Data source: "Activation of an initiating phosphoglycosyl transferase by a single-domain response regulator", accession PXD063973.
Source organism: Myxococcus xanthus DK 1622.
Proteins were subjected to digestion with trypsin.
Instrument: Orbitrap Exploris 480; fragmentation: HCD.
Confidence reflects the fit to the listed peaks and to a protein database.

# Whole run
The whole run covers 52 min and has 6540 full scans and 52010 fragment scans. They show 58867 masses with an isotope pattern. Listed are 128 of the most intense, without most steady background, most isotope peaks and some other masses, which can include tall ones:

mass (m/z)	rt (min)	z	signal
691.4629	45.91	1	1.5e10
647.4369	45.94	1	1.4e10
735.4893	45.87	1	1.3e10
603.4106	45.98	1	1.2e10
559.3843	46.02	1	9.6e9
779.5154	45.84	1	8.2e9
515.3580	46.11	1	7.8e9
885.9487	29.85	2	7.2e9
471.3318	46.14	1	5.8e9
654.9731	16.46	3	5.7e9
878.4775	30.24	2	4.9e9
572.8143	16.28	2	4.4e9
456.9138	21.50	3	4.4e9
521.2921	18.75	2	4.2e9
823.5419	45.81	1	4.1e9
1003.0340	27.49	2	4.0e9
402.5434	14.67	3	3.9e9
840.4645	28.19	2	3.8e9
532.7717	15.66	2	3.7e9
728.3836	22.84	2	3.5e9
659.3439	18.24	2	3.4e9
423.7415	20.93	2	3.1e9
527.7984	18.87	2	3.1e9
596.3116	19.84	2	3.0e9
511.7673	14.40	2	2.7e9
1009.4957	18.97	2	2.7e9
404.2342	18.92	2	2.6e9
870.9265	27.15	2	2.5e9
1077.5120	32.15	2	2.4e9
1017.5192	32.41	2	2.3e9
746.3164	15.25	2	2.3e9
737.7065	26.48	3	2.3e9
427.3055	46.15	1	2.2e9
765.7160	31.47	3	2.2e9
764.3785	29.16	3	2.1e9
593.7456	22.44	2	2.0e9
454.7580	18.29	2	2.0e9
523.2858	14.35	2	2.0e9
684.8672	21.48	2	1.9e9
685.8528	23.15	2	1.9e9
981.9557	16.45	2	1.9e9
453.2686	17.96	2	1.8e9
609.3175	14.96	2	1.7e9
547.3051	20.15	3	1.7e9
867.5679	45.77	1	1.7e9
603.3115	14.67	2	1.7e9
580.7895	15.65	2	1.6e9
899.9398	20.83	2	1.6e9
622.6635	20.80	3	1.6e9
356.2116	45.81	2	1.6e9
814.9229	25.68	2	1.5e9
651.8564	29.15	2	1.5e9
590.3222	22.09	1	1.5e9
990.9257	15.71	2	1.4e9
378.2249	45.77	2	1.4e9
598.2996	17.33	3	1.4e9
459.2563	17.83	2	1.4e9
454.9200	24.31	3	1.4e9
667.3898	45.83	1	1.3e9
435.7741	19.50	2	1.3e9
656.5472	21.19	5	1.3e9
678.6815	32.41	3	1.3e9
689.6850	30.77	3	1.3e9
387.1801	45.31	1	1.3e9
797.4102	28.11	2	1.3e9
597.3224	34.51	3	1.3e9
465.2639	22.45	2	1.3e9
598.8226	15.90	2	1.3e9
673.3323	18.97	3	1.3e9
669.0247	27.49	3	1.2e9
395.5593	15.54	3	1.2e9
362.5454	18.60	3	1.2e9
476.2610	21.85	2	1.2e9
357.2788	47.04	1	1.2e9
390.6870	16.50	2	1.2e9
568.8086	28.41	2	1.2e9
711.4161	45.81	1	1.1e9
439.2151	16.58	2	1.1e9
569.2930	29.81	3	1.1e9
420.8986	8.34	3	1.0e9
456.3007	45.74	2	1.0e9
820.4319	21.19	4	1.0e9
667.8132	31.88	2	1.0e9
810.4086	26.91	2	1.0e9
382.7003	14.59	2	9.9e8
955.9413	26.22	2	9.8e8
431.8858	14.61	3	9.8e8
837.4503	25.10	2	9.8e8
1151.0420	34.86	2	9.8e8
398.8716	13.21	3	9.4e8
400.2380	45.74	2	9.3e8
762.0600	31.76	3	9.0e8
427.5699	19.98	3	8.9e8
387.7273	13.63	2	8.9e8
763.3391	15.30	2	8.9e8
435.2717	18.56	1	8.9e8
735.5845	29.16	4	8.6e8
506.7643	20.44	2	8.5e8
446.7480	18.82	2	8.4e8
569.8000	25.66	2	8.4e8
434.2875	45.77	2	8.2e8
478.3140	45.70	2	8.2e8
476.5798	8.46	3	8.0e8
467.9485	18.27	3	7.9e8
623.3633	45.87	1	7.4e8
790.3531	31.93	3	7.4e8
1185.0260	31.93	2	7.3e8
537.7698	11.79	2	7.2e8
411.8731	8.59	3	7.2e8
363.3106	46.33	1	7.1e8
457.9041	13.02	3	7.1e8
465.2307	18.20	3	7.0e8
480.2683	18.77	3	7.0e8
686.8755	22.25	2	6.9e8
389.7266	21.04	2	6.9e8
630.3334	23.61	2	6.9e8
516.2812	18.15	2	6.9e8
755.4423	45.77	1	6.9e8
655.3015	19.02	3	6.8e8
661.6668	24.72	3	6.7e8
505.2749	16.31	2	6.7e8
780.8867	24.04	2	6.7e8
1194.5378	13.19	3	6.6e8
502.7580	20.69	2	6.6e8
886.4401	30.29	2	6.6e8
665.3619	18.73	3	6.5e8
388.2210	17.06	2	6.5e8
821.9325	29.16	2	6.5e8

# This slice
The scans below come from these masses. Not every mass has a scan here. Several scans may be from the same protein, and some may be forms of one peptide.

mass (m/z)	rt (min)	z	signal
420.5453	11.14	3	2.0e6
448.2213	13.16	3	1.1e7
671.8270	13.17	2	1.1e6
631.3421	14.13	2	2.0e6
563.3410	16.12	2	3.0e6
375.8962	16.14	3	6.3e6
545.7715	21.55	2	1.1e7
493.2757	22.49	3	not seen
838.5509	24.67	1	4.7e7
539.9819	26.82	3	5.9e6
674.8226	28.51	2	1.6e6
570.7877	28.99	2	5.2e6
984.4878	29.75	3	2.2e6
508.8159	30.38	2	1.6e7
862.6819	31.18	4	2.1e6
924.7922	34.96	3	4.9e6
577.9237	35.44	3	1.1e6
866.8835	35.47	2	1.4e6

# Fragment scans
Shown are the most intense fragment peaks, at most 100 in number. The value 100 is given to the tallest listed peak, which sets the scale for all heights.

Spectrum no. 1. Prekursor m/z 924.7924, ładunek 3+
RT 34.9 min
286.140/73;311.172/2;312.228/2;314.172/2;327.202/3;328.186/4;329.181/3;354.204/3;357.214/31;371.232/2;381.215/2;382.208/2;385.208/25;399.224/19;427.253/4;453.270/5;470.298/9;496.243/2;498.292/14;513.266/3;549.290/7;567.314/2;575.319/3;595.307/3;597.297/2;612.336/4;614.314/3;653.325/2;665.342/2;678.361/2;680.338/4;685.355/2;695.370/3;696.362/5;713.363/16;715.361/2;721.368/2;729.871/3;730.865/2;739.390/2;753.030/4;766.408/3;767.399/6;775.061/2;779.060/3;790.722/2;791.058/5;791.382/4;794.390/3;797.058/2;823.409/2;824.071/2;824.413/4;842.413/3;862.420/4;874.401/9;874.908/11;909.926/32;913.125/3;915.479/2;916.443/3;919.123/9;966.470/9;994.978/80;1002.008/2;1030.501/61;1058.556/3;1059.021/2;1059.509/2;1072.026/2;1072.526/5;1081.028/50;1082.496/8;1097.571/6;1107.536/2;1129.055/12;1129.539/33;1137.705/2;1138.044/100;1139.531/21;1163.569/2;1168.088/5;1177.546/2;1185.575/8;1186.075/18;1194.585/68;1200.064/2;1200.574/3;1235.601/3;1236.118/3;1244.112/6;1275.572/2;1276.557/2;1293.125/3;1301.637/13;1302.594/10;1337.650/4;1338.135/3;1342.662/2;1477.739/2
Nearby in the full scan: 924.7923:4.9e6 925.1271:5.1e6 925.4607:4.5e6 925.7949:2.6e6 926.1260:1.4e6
Fragment annotation: 713.363 -> y6; 1097.571 -> y9; 549.290 -> y9(2+); 680.338 -> y11(2+); 729.871 -> y12(2+); 794.390 -> y13(2+); 874.401 -> y14(2+); 909.926 -> y15(2+); 966.470 -> y16(2+); 994.978 -> y17(2+); 1081.028 -> y19(2+); 1138.044 -> y20(2+); 1194.585 -> y21(2+); 1244.112 -> y22(2+); 1301.637 -> y23(2+); 286.140 -> b3; 385.208 -> b4; 498.292 -> b5; 612.336 -> b6; 1030.501 -> b19(2+); 1072.026 -> y19-H2O(2+); 1129.539 -> y20-NH3(2+); 1186.075 -> y21-NH3(2+); 1235.601 -> y22-NH3(2+); 1293.125 -> y23-NH3(2+); 595.307 -> b6-NH3; 695.370 -> b7-H2O; 696.362 -> b7-NH3; 766.408 -> b8-H2O; 767.399 -> b8-NH3; 824.413 -> b9-NH3; 357.214 -> a4; 470.298 -> a5; 919.123 -> p-NH3(3+); 311.172 -> internal LNT-H2O; 327.202 -> internal VLN; 328.186 -> internal DVL; 329.181 -> internal LNT; 399.224 -> internal ADVL; 874.908 -> y14(2+) iso1; 1072.526 -> y19-H2O(2+) iso1
ID: VADVLNTAGLAC[Carbamidomethyl]EVFDRVEPNPTER (99%)
Source protein: Alcohol dehydrogenase, iron-containing (MXAN_5629, Q1D0Q5)

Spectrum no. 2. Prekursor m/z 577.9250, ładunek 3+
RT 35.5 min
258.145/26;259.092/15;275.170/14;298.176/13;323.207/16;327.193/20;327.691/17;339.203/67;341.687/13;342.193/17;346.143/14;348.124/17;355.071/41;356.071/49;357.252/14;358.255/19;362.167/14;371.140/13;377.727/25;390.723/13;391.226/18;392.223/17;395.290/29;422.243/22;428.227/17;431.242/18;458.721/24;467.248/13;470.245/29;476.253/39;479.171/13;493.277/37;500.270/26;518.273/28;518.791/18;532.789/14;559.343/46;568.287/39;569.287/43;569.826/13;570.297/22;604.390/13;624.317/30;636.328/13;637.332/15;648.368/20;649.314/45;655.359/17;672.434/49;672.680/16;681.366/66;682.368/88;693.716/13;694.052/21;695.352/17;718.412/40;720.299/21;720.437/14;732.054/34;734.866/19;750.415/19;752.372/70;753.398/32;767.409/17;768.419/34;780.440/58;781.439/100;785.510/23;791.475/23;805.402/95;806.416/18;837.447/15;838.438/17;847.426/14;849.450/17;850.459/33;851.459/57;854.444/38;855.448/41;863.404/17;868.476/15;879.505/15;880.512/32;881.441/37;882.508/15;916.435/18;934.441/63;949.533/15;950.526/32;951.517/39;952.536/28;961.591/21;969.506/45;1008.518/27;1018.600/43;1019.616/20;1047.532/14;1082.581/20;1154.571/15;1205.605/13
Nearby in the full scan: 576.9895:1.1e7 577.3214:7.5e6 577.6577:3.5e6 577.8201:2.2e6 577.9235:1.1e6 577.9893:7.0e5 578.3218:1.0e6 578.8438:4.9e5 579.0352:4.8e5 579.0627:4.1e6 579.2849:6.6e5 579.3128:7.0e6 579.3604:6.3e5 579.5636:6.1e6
Fragment annotation: 275.170 -> y2; 422.243 -> y3; 493.277 -> y4; 624.317 -> y5; 695.352 -> y6; 752.372 -> y7; 348.124 -> b3; 479.171 -> b4; 720.299 -> b7; 258.145 -> y2-NH3; 476.253 -> y4-NH3; 863.404 -> y8-H2O
ID: TDMMVAAMEGAMAFQK (90%)
Source protein: Alcohol dehydrogenase, iron-containing (MXAN_5629, Q1D0Q5)
Looks chimeric with: AQRPDLVVMDVFLPK, 3+, precursor 576.65. Ions: 357.252 -> y3; 568.287 -> b5; 681.366 -> b6; 718.412 -> y6; 780.440 -> b7; 849.450 -> y7; 879.505 -> b8

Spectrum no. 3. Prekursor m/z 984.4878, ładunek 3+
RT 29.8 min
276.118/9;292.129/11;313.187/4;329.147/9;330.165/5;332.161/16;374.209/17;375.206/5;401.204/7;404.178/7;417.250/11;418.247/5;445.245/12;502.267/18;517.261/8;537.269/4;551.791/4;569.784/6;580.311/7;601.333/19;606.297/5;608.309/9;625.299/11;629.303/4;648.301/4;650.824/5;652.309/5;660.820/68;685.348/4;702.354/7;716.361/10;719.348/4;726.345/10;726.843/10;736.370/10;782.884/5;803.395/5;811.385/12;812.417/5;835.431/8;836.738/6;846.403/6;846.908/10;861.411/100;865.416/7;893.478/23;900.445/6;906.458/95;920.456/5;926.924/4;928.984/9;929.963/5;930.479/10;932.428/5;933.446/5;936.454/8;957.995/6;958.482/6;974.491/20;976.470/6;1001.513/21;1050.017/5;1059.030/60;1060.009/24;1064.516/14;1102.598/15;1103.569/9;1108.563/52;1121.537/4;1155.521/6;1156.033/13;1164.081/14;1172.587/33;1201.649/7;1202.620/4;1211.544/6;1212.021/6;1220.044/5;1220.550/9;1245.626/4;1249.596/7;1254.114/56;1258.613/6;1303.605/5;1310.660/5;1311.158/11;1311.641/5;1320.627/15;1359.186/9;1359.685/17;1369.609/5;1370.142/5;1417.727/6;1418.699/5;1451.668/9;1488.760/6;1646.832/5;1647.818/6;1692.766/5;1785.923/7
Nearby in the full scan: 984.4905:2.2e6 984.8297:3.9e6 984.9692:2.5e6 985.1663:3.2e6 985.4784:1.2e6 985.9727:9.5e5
Fragment annotation: 375.206 -> y3; 861.411 -> y7; 974.491 -> y8; 1102.598 -> y9; 551.791 -> y9(2+); 1201.649 -> y10; 601.333 -> y10(2+); 1417.727 -> y12; 1488.760 -> y13; 1785.923 -> y16; 893.478 -> y16(2+); 957.995 -> y17(2+); 1001.513 -> y18(2+); 1059.030 -> y19(2+); 1108.563 -> y20(2+); 1172.587 -> y21(2+); 1254.114 -> y22(2+); 1310.660 -> y23(2+); 1359.186 -> y24(2+); 906.458 -> y24(3+); 332.161 -> b3; 445.245 -> b4; 608.309 -> b5; 736.370 -> b6; 835.431 -> b7; 1050.017 -> y19-H2O(2+); 1164.081 -> y21-NH3(2+); 1245.626 -> y22-NH3(2+); 719.348 -> b6-NH3; 933.446 -> b8-NH3; 417.250 -> a4; 580.311 -> a5; 292.129 -> internal YQ; 374.209 -> internal PIY; 502.267 -> internal PIYQ; 716.361 -> internal PIYQVD; 1311.158 -> y23(2+) iso1; 1359.685 -> y24(2+) iso1
ID: YAPIYQVDSEPTVASEVKIPYPEEAR (90%)
Source protein: Energy transducer TonB (BHS09_32575, A0AAE6G5K7)

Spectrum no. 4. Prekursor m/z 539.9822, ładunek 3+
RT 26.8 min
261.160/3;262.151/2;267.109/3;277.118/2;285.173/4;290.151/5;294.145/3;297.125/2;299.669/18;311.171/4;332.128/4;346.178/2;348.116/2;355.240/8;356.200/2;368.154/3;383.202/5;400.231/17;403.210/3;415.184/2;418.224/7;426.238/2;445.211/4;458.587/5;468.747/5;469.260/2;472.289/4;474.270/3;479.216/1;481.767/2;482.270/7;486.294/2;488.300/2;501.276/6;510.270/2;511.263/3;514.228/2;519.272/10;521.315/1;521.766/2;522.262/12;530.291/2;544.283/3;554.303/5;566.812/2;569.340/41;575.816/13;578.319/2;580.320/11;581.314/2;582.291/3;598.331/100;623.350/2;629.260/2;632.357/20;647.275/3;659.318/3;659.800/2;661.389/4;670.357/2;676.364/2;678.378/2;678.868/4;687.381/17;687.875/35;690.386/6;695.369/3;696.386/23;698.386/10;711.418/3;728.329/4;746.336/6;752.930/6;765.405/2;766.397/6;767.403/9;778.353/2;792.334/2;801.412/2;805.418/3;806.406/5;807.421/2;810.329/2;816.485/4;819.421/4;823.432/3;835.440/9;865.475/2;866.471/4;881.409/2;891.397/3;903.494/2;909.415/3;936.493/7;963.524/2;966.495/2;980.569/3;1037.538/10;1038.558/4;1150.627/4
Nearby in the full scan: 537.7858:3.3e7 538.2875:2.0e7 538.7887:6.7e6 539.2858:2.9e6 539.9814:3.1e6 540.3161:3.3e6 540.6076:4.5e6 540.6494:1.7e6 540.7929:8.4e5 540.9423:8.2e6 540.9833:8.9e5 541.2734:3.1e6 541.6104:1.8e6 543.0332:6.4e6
Fragment annotation: 262.151 -> y2; 472.289 -> y4; 569.340 -> y5; 285.173 -> y5(2+); 698.386 -> y6; 835.440 -> y7; 418.224 -> y7(2+); 936.493 -> y8; 468.747 -> y8(2+); 1037.538 -> y9; 519.272 -> y9(2+); 1150.627 -> y10; 575.816 -> y10(2+); 632.357 -> y11(2+); 696.386 -> y12(2+); 752.930 -> y13(2+); 355.240 -> b3; 510.270 -> y9-H2O(2+); 566.812 -> y10-H2O(2+); 623.350 -> y11-H2O(2+); 687.381 -> y12-H2O(2+); 687.875 -> y12-NH3(2+); 368.154 -> internal THE
ID: LIQLLTTHEPPLSR (99%)
Source protein: Alcohol dehydrogenase, iron-containing (MXAN_5629, Q1D0Q5)
Looks chimeric with: LMEAVDSYIPTPQR, 3+, precursor 540.61. Ions: 400.231 -> y3; 445.211 -> b4; 501.276 -> y4; 544.283 -> b5; 598.331 -> y5; 711.418 -> y6; 746.336 -> b7

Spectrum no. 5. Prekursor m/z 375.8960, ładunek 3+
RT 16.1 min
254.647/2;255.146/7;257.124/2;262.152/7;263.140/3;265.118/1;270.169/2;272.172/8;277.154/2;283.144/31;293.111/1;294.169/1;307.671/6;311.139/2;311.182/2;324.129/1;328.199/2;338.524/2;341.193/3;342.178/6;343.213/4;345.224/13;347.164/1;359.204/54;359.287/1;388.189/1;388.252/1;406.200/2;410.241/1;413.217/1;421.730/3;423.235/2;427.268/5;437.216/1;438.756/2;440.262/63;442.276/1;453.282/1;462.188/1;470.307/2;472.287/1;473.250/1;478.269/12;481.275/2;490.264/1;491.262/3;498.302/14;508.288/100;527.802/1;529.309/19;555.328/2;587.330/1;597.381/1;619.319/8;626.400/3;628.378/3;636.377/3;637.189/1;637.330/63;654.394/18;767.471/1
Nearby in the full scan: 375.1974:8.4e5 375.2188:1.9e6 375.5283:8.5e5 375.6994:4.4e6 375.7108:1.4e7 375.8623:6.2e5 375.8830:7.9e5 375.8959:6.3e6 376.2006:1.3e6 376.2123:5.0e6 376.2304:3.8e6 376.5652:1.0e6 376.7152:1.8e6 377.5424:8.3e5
Fragment annotation: 262.152 -> y2; 359.204 -> y3; 472.287 -> y4; 529.309 -> y5; 628.378 -> y6; 427.268 -> b4; 498.302 -> b5; 654.394 -> b7; 767.471 -> b8; 341.193 -> y3-H2O; 342.178 -> y3-NH3; 410.241 -> b4-NH3; 481.275 -> b5-NH3; 636.377 -> b7-H2O; 470.307 -> a5; 626.400 -> a7; 257.124 -> internal NAA
ID: KLNAAVGIPSR (99%)
Source protein: Alcohol dehydrogenase, iron-containing (MXAN_5629, Q1D0Q5)

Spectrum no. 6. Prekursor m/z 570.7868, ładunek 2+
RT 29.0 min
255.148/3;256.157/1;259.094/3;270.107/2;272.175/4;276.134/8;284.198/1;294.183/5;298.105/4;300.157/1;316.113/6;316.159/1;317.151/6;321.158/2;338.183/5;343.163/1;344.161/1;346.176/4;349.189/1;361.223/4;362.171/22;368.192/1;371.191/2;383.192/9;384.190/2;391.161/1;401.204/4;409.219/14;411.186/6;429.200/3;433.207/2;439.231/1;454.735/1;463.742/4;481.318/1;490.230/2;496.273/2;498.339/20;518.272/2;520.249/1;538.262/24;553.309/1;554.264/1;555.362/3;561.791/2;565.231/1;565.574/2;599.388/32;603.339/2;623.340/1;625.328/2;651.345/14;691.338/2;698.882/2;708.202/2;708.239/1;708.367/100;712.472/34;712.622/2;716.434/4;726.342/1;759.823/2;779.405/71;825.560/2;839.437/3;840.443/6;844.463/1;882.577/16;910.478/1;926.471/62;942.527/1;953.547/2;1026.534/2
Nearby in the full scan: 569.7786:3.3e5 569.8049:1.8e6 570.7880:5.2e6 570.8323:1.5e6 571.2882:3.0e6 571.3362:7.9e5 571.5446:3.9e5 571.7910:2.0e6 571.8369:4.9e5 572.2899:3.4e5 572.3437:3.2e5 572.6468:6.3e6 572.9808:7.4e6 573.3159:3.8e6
Fragment annotation: 338.183 -> y2; 409.219 -> y3; 538.262 -> y4; 651.345 -> y5; 708.367 -> y6; 779.405 -> y7; 926.471 -> y8; 463.742 -> y8(2+); 362.171 -> b3; 433.207 -> b4; 490.230 -> b5; 321.158 -> y2-NH3; 520.249 -> y4-H2O; 691.338 -> y6-NH3; 346.176 -> y6-NH3(2+); 454.735 -> y8-H2O(2+); 344.161 -> b3-H2O; 276.134 -> internal FAG; 300.157 -> internal GLE; 371.191 -> internal AGLE
ID: DVFAGLEAYR (99%)
Source protein: Alcohol dehydrogenase, iron-containing (MXAN_5629, Q1D0Q5)

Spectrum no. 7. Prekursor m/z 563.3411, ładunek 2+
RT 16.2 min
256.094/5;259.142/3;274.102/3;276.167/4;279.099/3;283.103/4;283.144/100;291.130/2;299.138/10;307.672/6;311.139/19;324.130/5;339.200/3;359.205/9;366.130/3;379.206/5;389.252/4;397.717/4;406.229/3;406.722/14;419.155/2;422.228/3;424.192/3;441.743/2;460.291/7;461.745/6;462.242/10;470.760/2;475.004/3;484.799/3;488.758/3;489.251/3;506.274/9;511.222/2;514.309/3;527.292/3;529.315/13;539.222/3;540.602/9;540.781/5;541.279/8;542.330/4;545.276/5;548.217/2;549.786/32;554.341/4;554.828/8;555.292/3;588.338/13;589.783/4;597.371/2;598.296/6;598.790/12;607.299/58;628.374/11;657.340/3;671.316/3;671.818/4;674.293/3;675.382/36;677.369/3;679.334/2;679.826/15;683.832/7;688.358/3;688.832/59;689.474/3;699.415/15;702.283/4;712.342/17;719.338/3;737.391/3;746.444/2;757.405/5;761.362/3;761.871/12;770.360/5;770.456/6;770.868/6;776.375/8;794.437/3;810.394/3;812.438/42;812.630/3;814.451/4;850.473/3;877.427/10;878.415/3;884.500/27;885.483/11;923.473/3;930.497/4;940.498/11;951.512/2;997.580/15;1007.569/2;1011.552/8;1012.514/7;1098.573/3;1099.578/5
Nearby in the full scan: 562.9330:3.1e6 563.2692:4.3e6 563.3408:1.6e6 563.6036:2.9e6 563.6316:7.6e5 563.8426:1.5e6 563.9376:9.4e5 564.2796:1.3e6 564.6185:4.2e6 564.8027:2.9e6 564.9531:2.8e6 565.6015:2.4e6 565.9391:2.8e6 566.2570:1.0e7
Same neutral mass as scan 5, in a different charge state and at about the same time. Recurring here: that scan's y3, y5 and y6.
Fragment annotation: 359.205 -> y3; 529.315 -> y5; 628.374 -> y6; 699.415 -> y7; 770.456 -> y8; 884.500 -> y9; 997.580 -> y10; 597.371 -> b6; 339.200 -> b3-NH3; 554.341 -> p-H2O(2+); 554.828 -> p-NH3(2+)
ID: KLNAAVGIPSR (90%)
Source protein: Alcohol dehydrogenase, iron-containing (MXAN_5629, Q1D0Q5)

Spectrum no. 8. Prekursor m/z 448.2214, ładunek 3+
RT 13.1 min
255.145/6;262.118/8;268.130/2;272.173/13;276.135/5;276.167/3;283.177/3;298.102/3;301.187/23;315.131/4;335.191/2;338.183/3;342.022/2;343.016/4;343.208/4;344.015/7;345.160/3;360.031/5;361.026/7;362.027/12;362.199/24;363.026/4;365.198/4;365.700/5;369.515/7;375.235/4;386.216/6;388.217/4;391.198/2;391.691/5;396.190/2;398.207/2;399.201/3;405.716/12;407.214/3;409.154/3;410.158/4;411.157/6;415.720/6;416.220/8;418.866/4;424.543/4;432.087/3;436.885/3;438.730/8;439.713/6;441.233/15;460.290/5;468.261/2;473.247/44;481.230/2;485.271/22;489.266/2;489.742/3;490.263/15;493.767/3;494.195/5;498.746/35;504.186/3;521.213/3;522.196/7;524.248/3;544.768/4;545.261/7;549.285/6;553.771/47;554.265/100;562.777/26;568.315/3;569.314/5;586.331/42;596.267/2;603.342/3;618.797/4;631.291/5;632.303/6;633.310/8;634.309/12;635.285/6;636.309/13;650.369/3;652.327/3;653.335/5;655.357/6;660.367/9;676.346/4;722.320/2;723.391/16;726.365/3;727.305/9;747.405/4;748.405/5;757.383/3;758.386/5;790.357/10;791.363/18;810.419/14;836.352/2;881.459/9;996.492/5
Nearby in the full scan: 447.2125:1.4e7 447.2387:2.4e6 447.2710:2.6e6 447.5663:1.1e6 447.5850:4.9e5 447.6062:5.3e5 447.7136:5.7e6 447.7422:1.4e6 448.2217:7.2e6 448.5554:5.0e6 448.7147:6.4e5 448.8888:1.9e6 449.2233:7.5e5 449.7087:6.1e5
Fragment annotation: 272.173 -> y2; 386.216 -> y3; 473.247 -> y4; 586.331 -> y5; 723.391 -> y6; 362.199 -> y6(2+); 810.419 -> y7; 405.716 -> y7(2+); 881.459 -> y8; 441.233 -> y8(2+); 996.492 -> y9; 498.746 -> y9(2+); 562.777 -> y10(2+); 636.309 -> y11(2+); 424.543 -> y11(3+); 255.145 -> y2-NH3; 568.315 -> y5-H2O; 489.742 -> y9-H2O(2+); 553.771 -> y10-H2O(2+); 554.265 -> y10-NH3(2+); 276.135 -> internal FQ; 315.131 -> internal QDA; 338.183 -> internal SHL
ID: AFQDASHLSNPR (99%)
Source protein: Alcohol dehydrogenase, iron-containing (MXAN_5629, Q1D0Q5)
Looks chimeric with: NFM[Oxidation]PSPGK, 2+, precursor 447.21. Ions: 262.118 -> b2; 301.187 -> y3; 388.217 -> y4; 409.154 -> b3; 485.271 -> y5

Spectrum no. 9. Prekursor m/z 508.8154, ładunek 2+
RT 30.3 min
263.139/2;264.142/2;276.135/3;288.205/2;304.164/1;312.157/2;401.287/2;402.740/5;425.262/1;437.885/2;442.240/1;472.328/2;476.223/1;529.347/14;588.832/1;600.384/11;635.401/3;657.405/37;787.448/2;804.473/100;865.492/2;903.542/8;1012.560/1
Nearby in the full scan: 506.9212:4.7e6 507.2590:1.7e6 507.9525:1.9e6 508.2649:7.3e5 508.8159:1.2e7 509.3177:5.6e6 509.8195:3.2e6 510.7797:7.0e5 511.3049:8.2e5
Fragment annotation: 288.205 -> y2; 401.287 -> y3; 472.328 -> y4; 529.347 -> y5; 600.384 -> y6; 657.405 -> y7; 804.473 -> y8; 402.740 -> y8(2+); 903.542 -> y9; 787.448 -> y8-NH3; 276.135 -> internal FGA; 304.164 -> internal VFG
ID: IVFGAGALLR (99%)
Source protein: Alcohol dehydrogenase, iron-containing (MXAN_5629, Q1D0Q5)
Looks chimeric with: VVPDVFTEPLHLR, 3+, precursor 507.95. Ions: 425.262 -> y3; 635.401 -> y5; 865.492 -> y7; 1012.560 -> y8

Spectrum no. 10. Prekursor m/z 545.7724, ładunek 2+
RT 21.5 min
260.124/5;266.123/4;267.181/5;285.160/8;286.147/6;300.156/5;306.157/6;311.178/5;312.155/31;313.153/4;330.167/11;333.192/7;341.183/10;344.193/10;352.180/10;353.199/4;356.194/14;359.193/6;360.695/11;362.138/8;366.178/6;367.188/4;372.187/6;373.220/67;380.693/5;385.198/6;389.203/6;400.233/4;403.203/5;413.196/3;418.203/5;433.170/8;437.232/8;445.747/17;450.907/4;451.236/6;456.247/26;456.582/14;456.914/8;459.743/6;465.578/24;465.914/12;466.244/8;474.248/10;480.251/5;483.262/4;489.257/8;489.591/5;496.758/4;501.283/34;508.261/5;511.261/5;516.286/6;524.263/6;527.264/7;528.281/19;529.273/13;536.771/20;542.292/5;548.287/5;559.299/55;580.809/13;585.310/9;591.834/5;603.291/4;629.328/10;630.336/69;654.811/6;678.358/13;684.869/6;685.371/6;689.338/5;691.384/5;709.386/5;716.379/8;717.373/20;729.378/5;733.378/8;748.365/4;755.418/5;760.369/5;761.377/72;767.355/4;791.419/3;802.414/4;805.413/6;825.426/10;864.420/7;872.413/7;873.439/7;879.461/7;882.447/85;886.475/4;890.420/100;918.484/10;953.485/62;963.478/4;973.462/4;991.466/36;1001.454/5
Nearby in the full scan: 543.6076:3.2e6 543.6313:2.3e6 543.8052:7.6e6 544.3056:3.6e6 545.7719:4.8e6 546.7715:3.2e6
Fragment annotation: 373.220 -> y3; 559.299 -> y4; 630.336 -> y5; 761.377 -> y6; 890.420 -> y7; 991.466 -> y8; 330.167 -> b3; 356.194 -> y3-NH3; 372.187 -> y6-H2O(2+); 872.413 -> y7-H2O; 973.462 -> y8-H2O; 312.155 -> b3-H2O; 536.771 -> p-H2O(2+); 362.138 -> internal TEM
ID: VTEMAWPTR (99%)
Source protein: Alcohol dehydrogenase, iron-containing (MXAN_5629, Q1D0Q5)

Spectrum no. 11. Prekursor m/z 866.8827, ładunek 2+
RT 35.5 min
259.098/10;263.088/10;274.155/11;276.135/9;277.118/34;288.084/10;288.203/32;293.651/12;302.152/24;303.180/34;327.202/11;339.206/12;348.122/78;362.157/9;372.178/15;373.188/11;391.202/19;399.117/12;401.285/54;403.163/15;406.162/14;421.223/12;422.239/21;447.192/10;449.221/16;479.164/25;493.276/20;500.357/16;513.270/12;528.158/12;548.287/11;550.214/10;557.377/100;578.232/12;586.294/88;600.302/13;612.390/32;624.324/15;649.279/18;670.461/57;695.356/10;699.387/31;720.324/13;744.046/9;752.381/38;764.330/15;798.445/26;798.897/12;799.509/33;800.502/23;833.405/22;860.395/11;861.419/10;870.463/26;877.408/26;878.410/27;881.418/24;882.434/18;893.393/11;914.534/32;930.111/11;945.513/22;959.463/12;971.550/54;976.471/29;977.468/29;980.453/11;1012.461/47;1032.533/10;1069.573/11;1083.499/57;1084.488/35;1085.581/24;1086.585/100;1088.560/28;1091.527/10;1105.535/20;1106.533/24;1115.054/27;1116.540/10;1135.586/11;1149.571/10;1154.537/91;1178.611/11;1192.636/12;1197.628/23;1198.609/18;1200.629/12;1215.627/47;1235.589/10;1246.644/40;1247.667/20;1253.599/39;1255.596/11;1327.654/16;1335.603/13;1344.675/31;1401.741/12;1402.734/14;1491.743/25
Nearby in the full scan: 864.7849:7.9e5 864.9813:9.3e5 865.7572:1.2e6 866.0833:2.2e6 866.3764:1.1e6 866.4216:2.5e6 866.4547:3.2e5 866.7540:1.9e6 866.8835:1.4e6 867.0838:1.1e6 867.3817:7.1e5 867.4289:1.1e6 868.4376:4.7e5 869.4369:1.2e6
Fragment annotation: 422.239 -> y3; 493.276 -> y4; 624.324 -> y5; 695.356 -> y6; 752.381 -> y7; 881.418 -> y8; 1012.461 -> y9; 1083.499 -> y10; 1154.537 -> y11; 1253.599 -> y12; 348.122 -> b3; 479.164 -> b4; 578.232 -> b5; 649.279 -> b6; 1235.589 -> y12-H2O; 302.152 -> internal MVA; 362.157 -> internal MMV; 403.163 -> internal AAME
ID: TDMMVAAMEGAMAFQK picked at isotope +1 (99%)
Source protein: Alcohol dehydrogenase, iron-containing (MXAN_5629, Q1D0Q5)

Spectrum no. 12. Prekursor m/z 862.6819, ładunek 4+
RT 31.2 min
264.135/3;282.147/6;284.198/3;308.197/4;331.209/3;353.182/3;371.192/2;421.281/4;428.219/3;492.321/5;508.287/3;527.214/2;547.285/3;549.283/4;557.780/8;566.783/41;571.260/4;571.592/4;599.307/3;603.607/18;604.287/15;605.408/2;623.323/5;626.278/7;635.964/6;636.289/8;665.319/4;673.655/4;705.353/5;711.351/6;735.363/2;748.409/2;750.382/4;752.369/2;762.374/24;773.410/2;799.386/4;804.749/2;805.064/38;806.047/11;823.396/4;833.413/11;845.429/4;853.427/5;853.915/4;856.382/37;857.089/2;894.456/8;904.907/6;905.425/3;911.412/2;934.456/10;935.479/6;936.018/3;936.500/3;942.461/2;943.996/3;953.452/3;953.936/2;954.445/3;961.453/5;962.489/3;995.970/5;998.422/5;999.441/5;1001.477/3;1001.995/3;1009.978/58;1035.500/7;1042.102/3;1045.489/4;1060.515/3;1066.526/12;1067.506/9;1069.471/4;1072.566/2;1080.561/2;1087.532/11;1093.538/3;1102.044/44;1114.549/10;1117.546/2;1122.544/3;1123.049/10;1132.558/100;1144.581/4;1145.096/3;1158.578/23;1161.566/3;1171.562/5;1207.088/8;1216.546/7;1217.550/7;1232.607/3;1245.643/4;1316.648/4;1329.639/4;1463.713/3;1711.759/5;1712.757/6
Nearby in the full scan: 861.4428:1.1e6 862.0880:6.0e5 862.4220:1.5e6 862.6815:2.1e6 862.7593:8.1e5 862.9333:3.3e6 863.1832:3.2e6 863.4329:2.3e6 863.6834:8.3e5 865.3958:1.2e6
Fragment annotation: 331.209 -> y3; 547.285 -> y5; 705.353 -> y7; 353.182 -> y7(2+); 762.374 -> y8; 833.413 -> y9; 934.456 -> y10; 1035.500 -> y11; 1132.558 -> y12; 566.783 -> y12(2+); 1245.643 -> y13; 623.323 -> y13(2+); 1711.759 -> b15; 856.382 -> b15(2+); 571.260 -> b15(3+); 904.907 -> b16(2+); 603.607 -> b16(3+); 635.964 -> b17(3+); 1009.978 -> b18(2+); 673.655 -> b18(3+); 1066.526 -> b19(2+); 711.351 -> b19(3+); 1102.044 -> b20(2+); 1158.578 -> b21(2+); 1114.549 -> y12-H2O; 557.780 -> y12-H2O(2+); 308.197 -> internal LPP; 371.192 -> internal PTTA; 421.281 -> internal LPPL; 492.321 -> internal PPLIA; 571.592 -> b15(3+) iso1; 1712.757 -> b15 iso1
ID: YDDAKGGDQYVRDDLPPLIAIPTTAGTGSEVGR (90%)
Source protein: Alcohol dehydrogenase, iron-containing (MXAN_5629, Q1D0Q5)

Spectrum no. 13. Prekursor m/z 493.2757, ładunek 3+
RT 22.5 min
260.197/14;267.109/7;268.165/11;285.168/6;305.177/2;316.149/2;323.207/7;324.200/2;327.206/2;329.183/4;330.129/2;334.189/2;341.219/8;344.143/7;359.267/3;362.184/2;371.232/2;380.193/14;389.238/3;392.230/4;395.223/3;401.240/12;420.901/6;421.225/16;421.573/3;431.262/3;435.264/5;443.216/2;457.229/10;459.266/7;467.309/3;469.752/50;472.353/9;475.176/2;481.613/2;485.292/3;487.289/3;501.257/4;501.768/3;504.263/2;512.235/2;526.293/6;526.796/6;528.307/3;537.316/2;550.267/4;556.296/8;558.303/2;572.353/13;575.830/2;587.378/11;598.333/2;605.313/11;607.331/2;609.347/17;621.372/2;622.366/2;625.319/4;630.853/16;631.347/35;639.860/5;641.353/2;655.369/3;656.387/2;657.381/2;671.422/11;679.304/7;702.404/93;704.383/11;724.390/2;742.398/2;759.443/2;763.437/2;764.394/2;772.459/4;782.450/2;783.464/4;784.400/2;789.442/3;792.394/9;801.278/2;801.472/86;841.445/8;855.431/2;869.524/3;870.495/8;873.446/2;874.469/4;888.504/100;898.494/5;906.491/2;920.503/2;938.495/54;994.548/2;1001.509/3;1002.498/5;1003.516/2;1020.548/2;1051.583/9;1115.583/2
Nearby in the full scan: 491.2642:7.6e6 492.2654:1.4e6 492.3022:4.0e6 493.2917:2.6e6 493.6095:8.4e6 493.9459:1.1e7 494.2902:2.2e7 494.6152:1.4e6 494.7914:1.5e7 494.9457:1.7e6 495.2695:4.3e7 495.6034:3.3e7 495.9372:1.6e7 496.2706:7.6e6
Fragment annotation: no ion series assigned
ID: no reliable match

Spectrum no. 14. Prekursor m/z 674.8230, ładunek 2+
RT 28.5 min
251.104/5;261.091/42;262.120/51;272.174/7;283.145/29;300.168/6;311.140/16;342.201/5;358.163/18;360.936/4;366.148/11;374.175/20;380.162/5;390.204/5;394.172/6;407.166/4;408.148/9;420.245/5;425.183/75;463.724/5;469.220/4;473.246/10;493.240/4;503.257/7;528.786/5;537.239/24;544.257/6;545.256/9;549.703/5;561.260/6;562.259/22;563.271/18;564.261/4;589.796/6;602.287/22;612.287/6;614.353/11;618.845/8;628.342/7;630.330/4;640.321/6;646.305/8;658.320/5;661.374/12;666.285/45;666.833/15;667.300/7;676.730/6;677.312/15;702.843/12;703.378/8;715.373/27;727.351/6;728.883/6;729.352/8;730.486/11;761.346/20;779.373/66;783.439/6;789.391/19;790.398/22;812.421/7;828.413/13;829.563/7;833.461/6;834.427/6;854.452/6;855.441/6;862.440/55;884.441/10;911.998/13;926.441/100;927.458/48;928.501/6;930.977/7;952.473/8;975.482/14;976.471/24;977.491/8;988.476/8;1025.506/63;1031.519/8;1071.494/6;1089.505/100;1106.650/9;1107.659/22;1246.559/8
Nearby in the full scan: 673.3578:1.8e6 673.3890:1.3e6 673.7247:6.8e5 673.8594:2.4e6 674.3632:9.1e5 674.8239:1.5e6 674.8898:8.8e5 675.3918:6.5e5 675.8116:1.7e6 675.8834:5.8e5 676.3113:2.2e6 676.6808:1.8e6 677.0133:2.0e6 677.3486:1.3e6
Fragment annotation: 394.172 -> y3; 562.259 -> y5; 789.391 -> y7; 975.482 -> y8; 261.091 -> b2; 374.175 -> b3; 884.441 -> b7; 544.257 -> y5-H2O
ID: MELWINPAC[Carbamidomethyl]SK (45%); MEIWINPAC[Carbamidomethyl]SK (45%)
Mass alone cannot separate the I and L versions.
Source protein: Arsenate reductase (MXAN_3126, Q1D7P4)
Looks chimeric with: NFYFLEM[Oxidation]NTR, 2+, precursor 675.81. Ions: 262.120 -> b2; 425.183 -> b3; 666.285 -> y5; 779.373 -> y6; 926.441 -> y7; 1089.505 -> y8

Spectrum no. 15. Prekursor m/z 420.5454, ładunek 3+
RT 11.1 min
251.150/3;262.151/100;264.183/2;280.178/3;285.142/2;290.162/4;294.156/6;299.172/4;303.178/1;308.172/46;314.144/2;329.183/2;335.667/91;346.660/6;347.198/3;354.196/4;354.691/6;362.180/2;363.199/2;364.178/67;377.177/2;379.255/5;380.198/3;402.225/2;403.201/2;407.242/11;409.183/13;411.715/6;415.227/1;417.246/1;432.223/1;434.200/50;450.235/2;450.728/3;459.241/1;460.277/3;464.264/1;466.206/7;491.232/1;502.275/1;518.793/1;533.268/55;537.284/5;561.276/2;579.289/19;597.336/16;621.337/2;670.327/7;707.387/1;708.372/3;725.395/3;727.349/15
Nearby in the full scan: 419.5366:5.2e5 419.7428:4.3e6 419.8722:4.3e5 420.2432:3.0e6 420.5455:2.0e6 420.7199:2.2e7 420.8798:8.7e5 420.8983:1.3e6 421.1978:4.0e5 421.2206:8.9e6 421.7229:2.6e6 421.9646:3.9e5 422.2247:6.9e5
Fragment annotation: 417.246 -> y3; 459.241 -> y7(2+); 537.284 -> y9(2+); 450.235 -> y7-H2O(2+); 450.728 -> y7-NH3(2+)
ID: DAGVQEKDLER (90%)
Source protein: Alcohol dehydrogenase, iron-containing (MXAN_5629, Q1D0Q5)

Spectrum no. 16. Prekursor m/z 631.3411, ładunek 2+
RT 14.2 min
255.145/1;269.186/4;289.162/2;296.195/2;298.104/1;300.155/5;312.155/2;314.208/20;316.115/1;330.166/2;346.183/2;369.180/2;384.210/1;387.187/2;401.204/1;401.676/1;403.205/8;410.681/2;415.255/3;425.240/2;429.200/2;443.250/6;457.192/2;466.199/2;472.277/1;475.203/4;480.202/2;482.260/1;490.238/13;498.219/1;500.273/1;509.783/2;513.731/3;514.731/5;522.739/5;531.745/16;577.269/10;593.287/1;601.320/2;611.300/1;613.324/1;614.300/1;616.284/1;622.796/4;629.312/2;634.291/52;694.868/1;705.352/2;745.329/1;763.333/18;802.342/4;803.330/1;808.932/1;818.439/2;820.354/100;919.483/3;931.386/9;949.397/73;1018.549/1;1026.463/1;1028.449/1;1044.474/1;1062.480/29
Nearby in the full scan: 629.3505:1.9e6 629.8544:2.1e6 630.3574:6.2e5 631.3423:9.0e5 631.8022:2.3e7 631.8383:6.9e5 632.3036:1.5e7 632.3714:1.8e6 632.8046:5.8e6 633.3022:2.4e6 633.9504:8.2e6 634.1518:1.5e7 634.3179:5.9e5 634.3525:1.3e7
Fragment annotation: 705.352 -> y6; 818.439 -> y7; 919.483 -> y8; 1018.549 -> y9; 509.783 -> y9(2+); 401.204 -> y7-NH3(2+)
ID: SGVVTLEDTGRK (90%)
Source protein: Alcohol dehydrogenase, iron-containing (MXAN_5629, Q1D0Q5)

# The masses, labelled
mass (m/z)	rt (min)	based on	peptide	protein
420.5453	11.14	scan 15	DAGVQEKDLER	Alcohol dehydrogenase, iron-containing (Q1D0Q5)
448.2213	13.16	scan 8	AFQDASHLSNPR	Alcohol dehydrogenase, iron-containing (Q1D0Q5)
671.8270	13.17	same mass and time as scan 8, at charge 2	AFQDASHLSNPR	Alcohol dehydrogenase, iron-containing (Q1D0Q5)
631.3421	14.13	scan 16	SGVVTLEDTGRK	Alcohol dehydrogenase, iron-containing (Q1D0Q5)
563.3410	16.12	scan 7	KLNAAVGIPSR	Alcohol dehydrogenase, iron-containing (Q1D0Q5)
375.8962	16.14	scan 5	KLNAAVGIPSR	Alcohol dehydrogenase, iron-containing (Q1D0Q5)
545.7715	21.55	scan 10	VTEMAWPTR	Alcohol dehydrogenase, iron-containing (Q1D0Q5)
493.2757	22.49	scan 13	not assigned	-
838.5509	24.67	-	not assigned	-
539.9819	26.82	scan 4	LIQLLTTHEPPLSR	Alcohol dehydrogenase, iron-containing (Q1D0Q5)
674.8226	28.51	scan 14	MELWINPAC[Carbamidomethyl]SK (I or L uncertain)	Arsenate reductase (Q1D7P4)
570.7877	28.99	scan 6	DVFAGLEAYR	Alcohol dehydrogenase, iron-containing (Q1D0Q5)
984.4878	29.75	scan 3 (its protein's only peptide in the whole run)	YAPIYQVDSEPTVASEVKIPYPEEAR	Energy transducer TonB (A0AAE6G5K7) (rests on one peptide)
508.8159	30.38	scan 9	IVFGAGALLR	Alcohol dehydrogenase, iron-containing (Q1D0Q5)
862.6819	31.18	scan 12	YDDAKGGDQYVRDDLPPLIAIPTTAGTGSEVGR	Alcohol dehydrogenase, iron-containing (Q1D0Q5)
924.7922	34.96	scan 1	VADVLNTAGLAC[Carbamidomethyl]EVFDRVEPNPTER	Alcohol dehydrogenase, iron-containing (Q1D0Q5)
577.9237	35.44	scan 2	TDMMVAAMEGAMAFQK	Alcohol dehydrogenase, iron-containing (Q1D0Q5)
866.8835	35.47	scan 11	TDMMVAAMEGAMAFQK picked at isotope +1	Alcohol dehydrogenase, iron-containing (Q1D0Q5)

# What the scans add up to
- Scans 1, 2, 4, 5, 6, 7, 8, 9, 10, 11, 12, 15 and 16: 11 peptides of Alcohol dehydrogenase, iron-containing (MXAN_5629, Q1D0Q5). These scans cover residues 12-30, 60-94, 115-173, 254-269, 340-350, 353-363 and 368-379 of its 394 residues.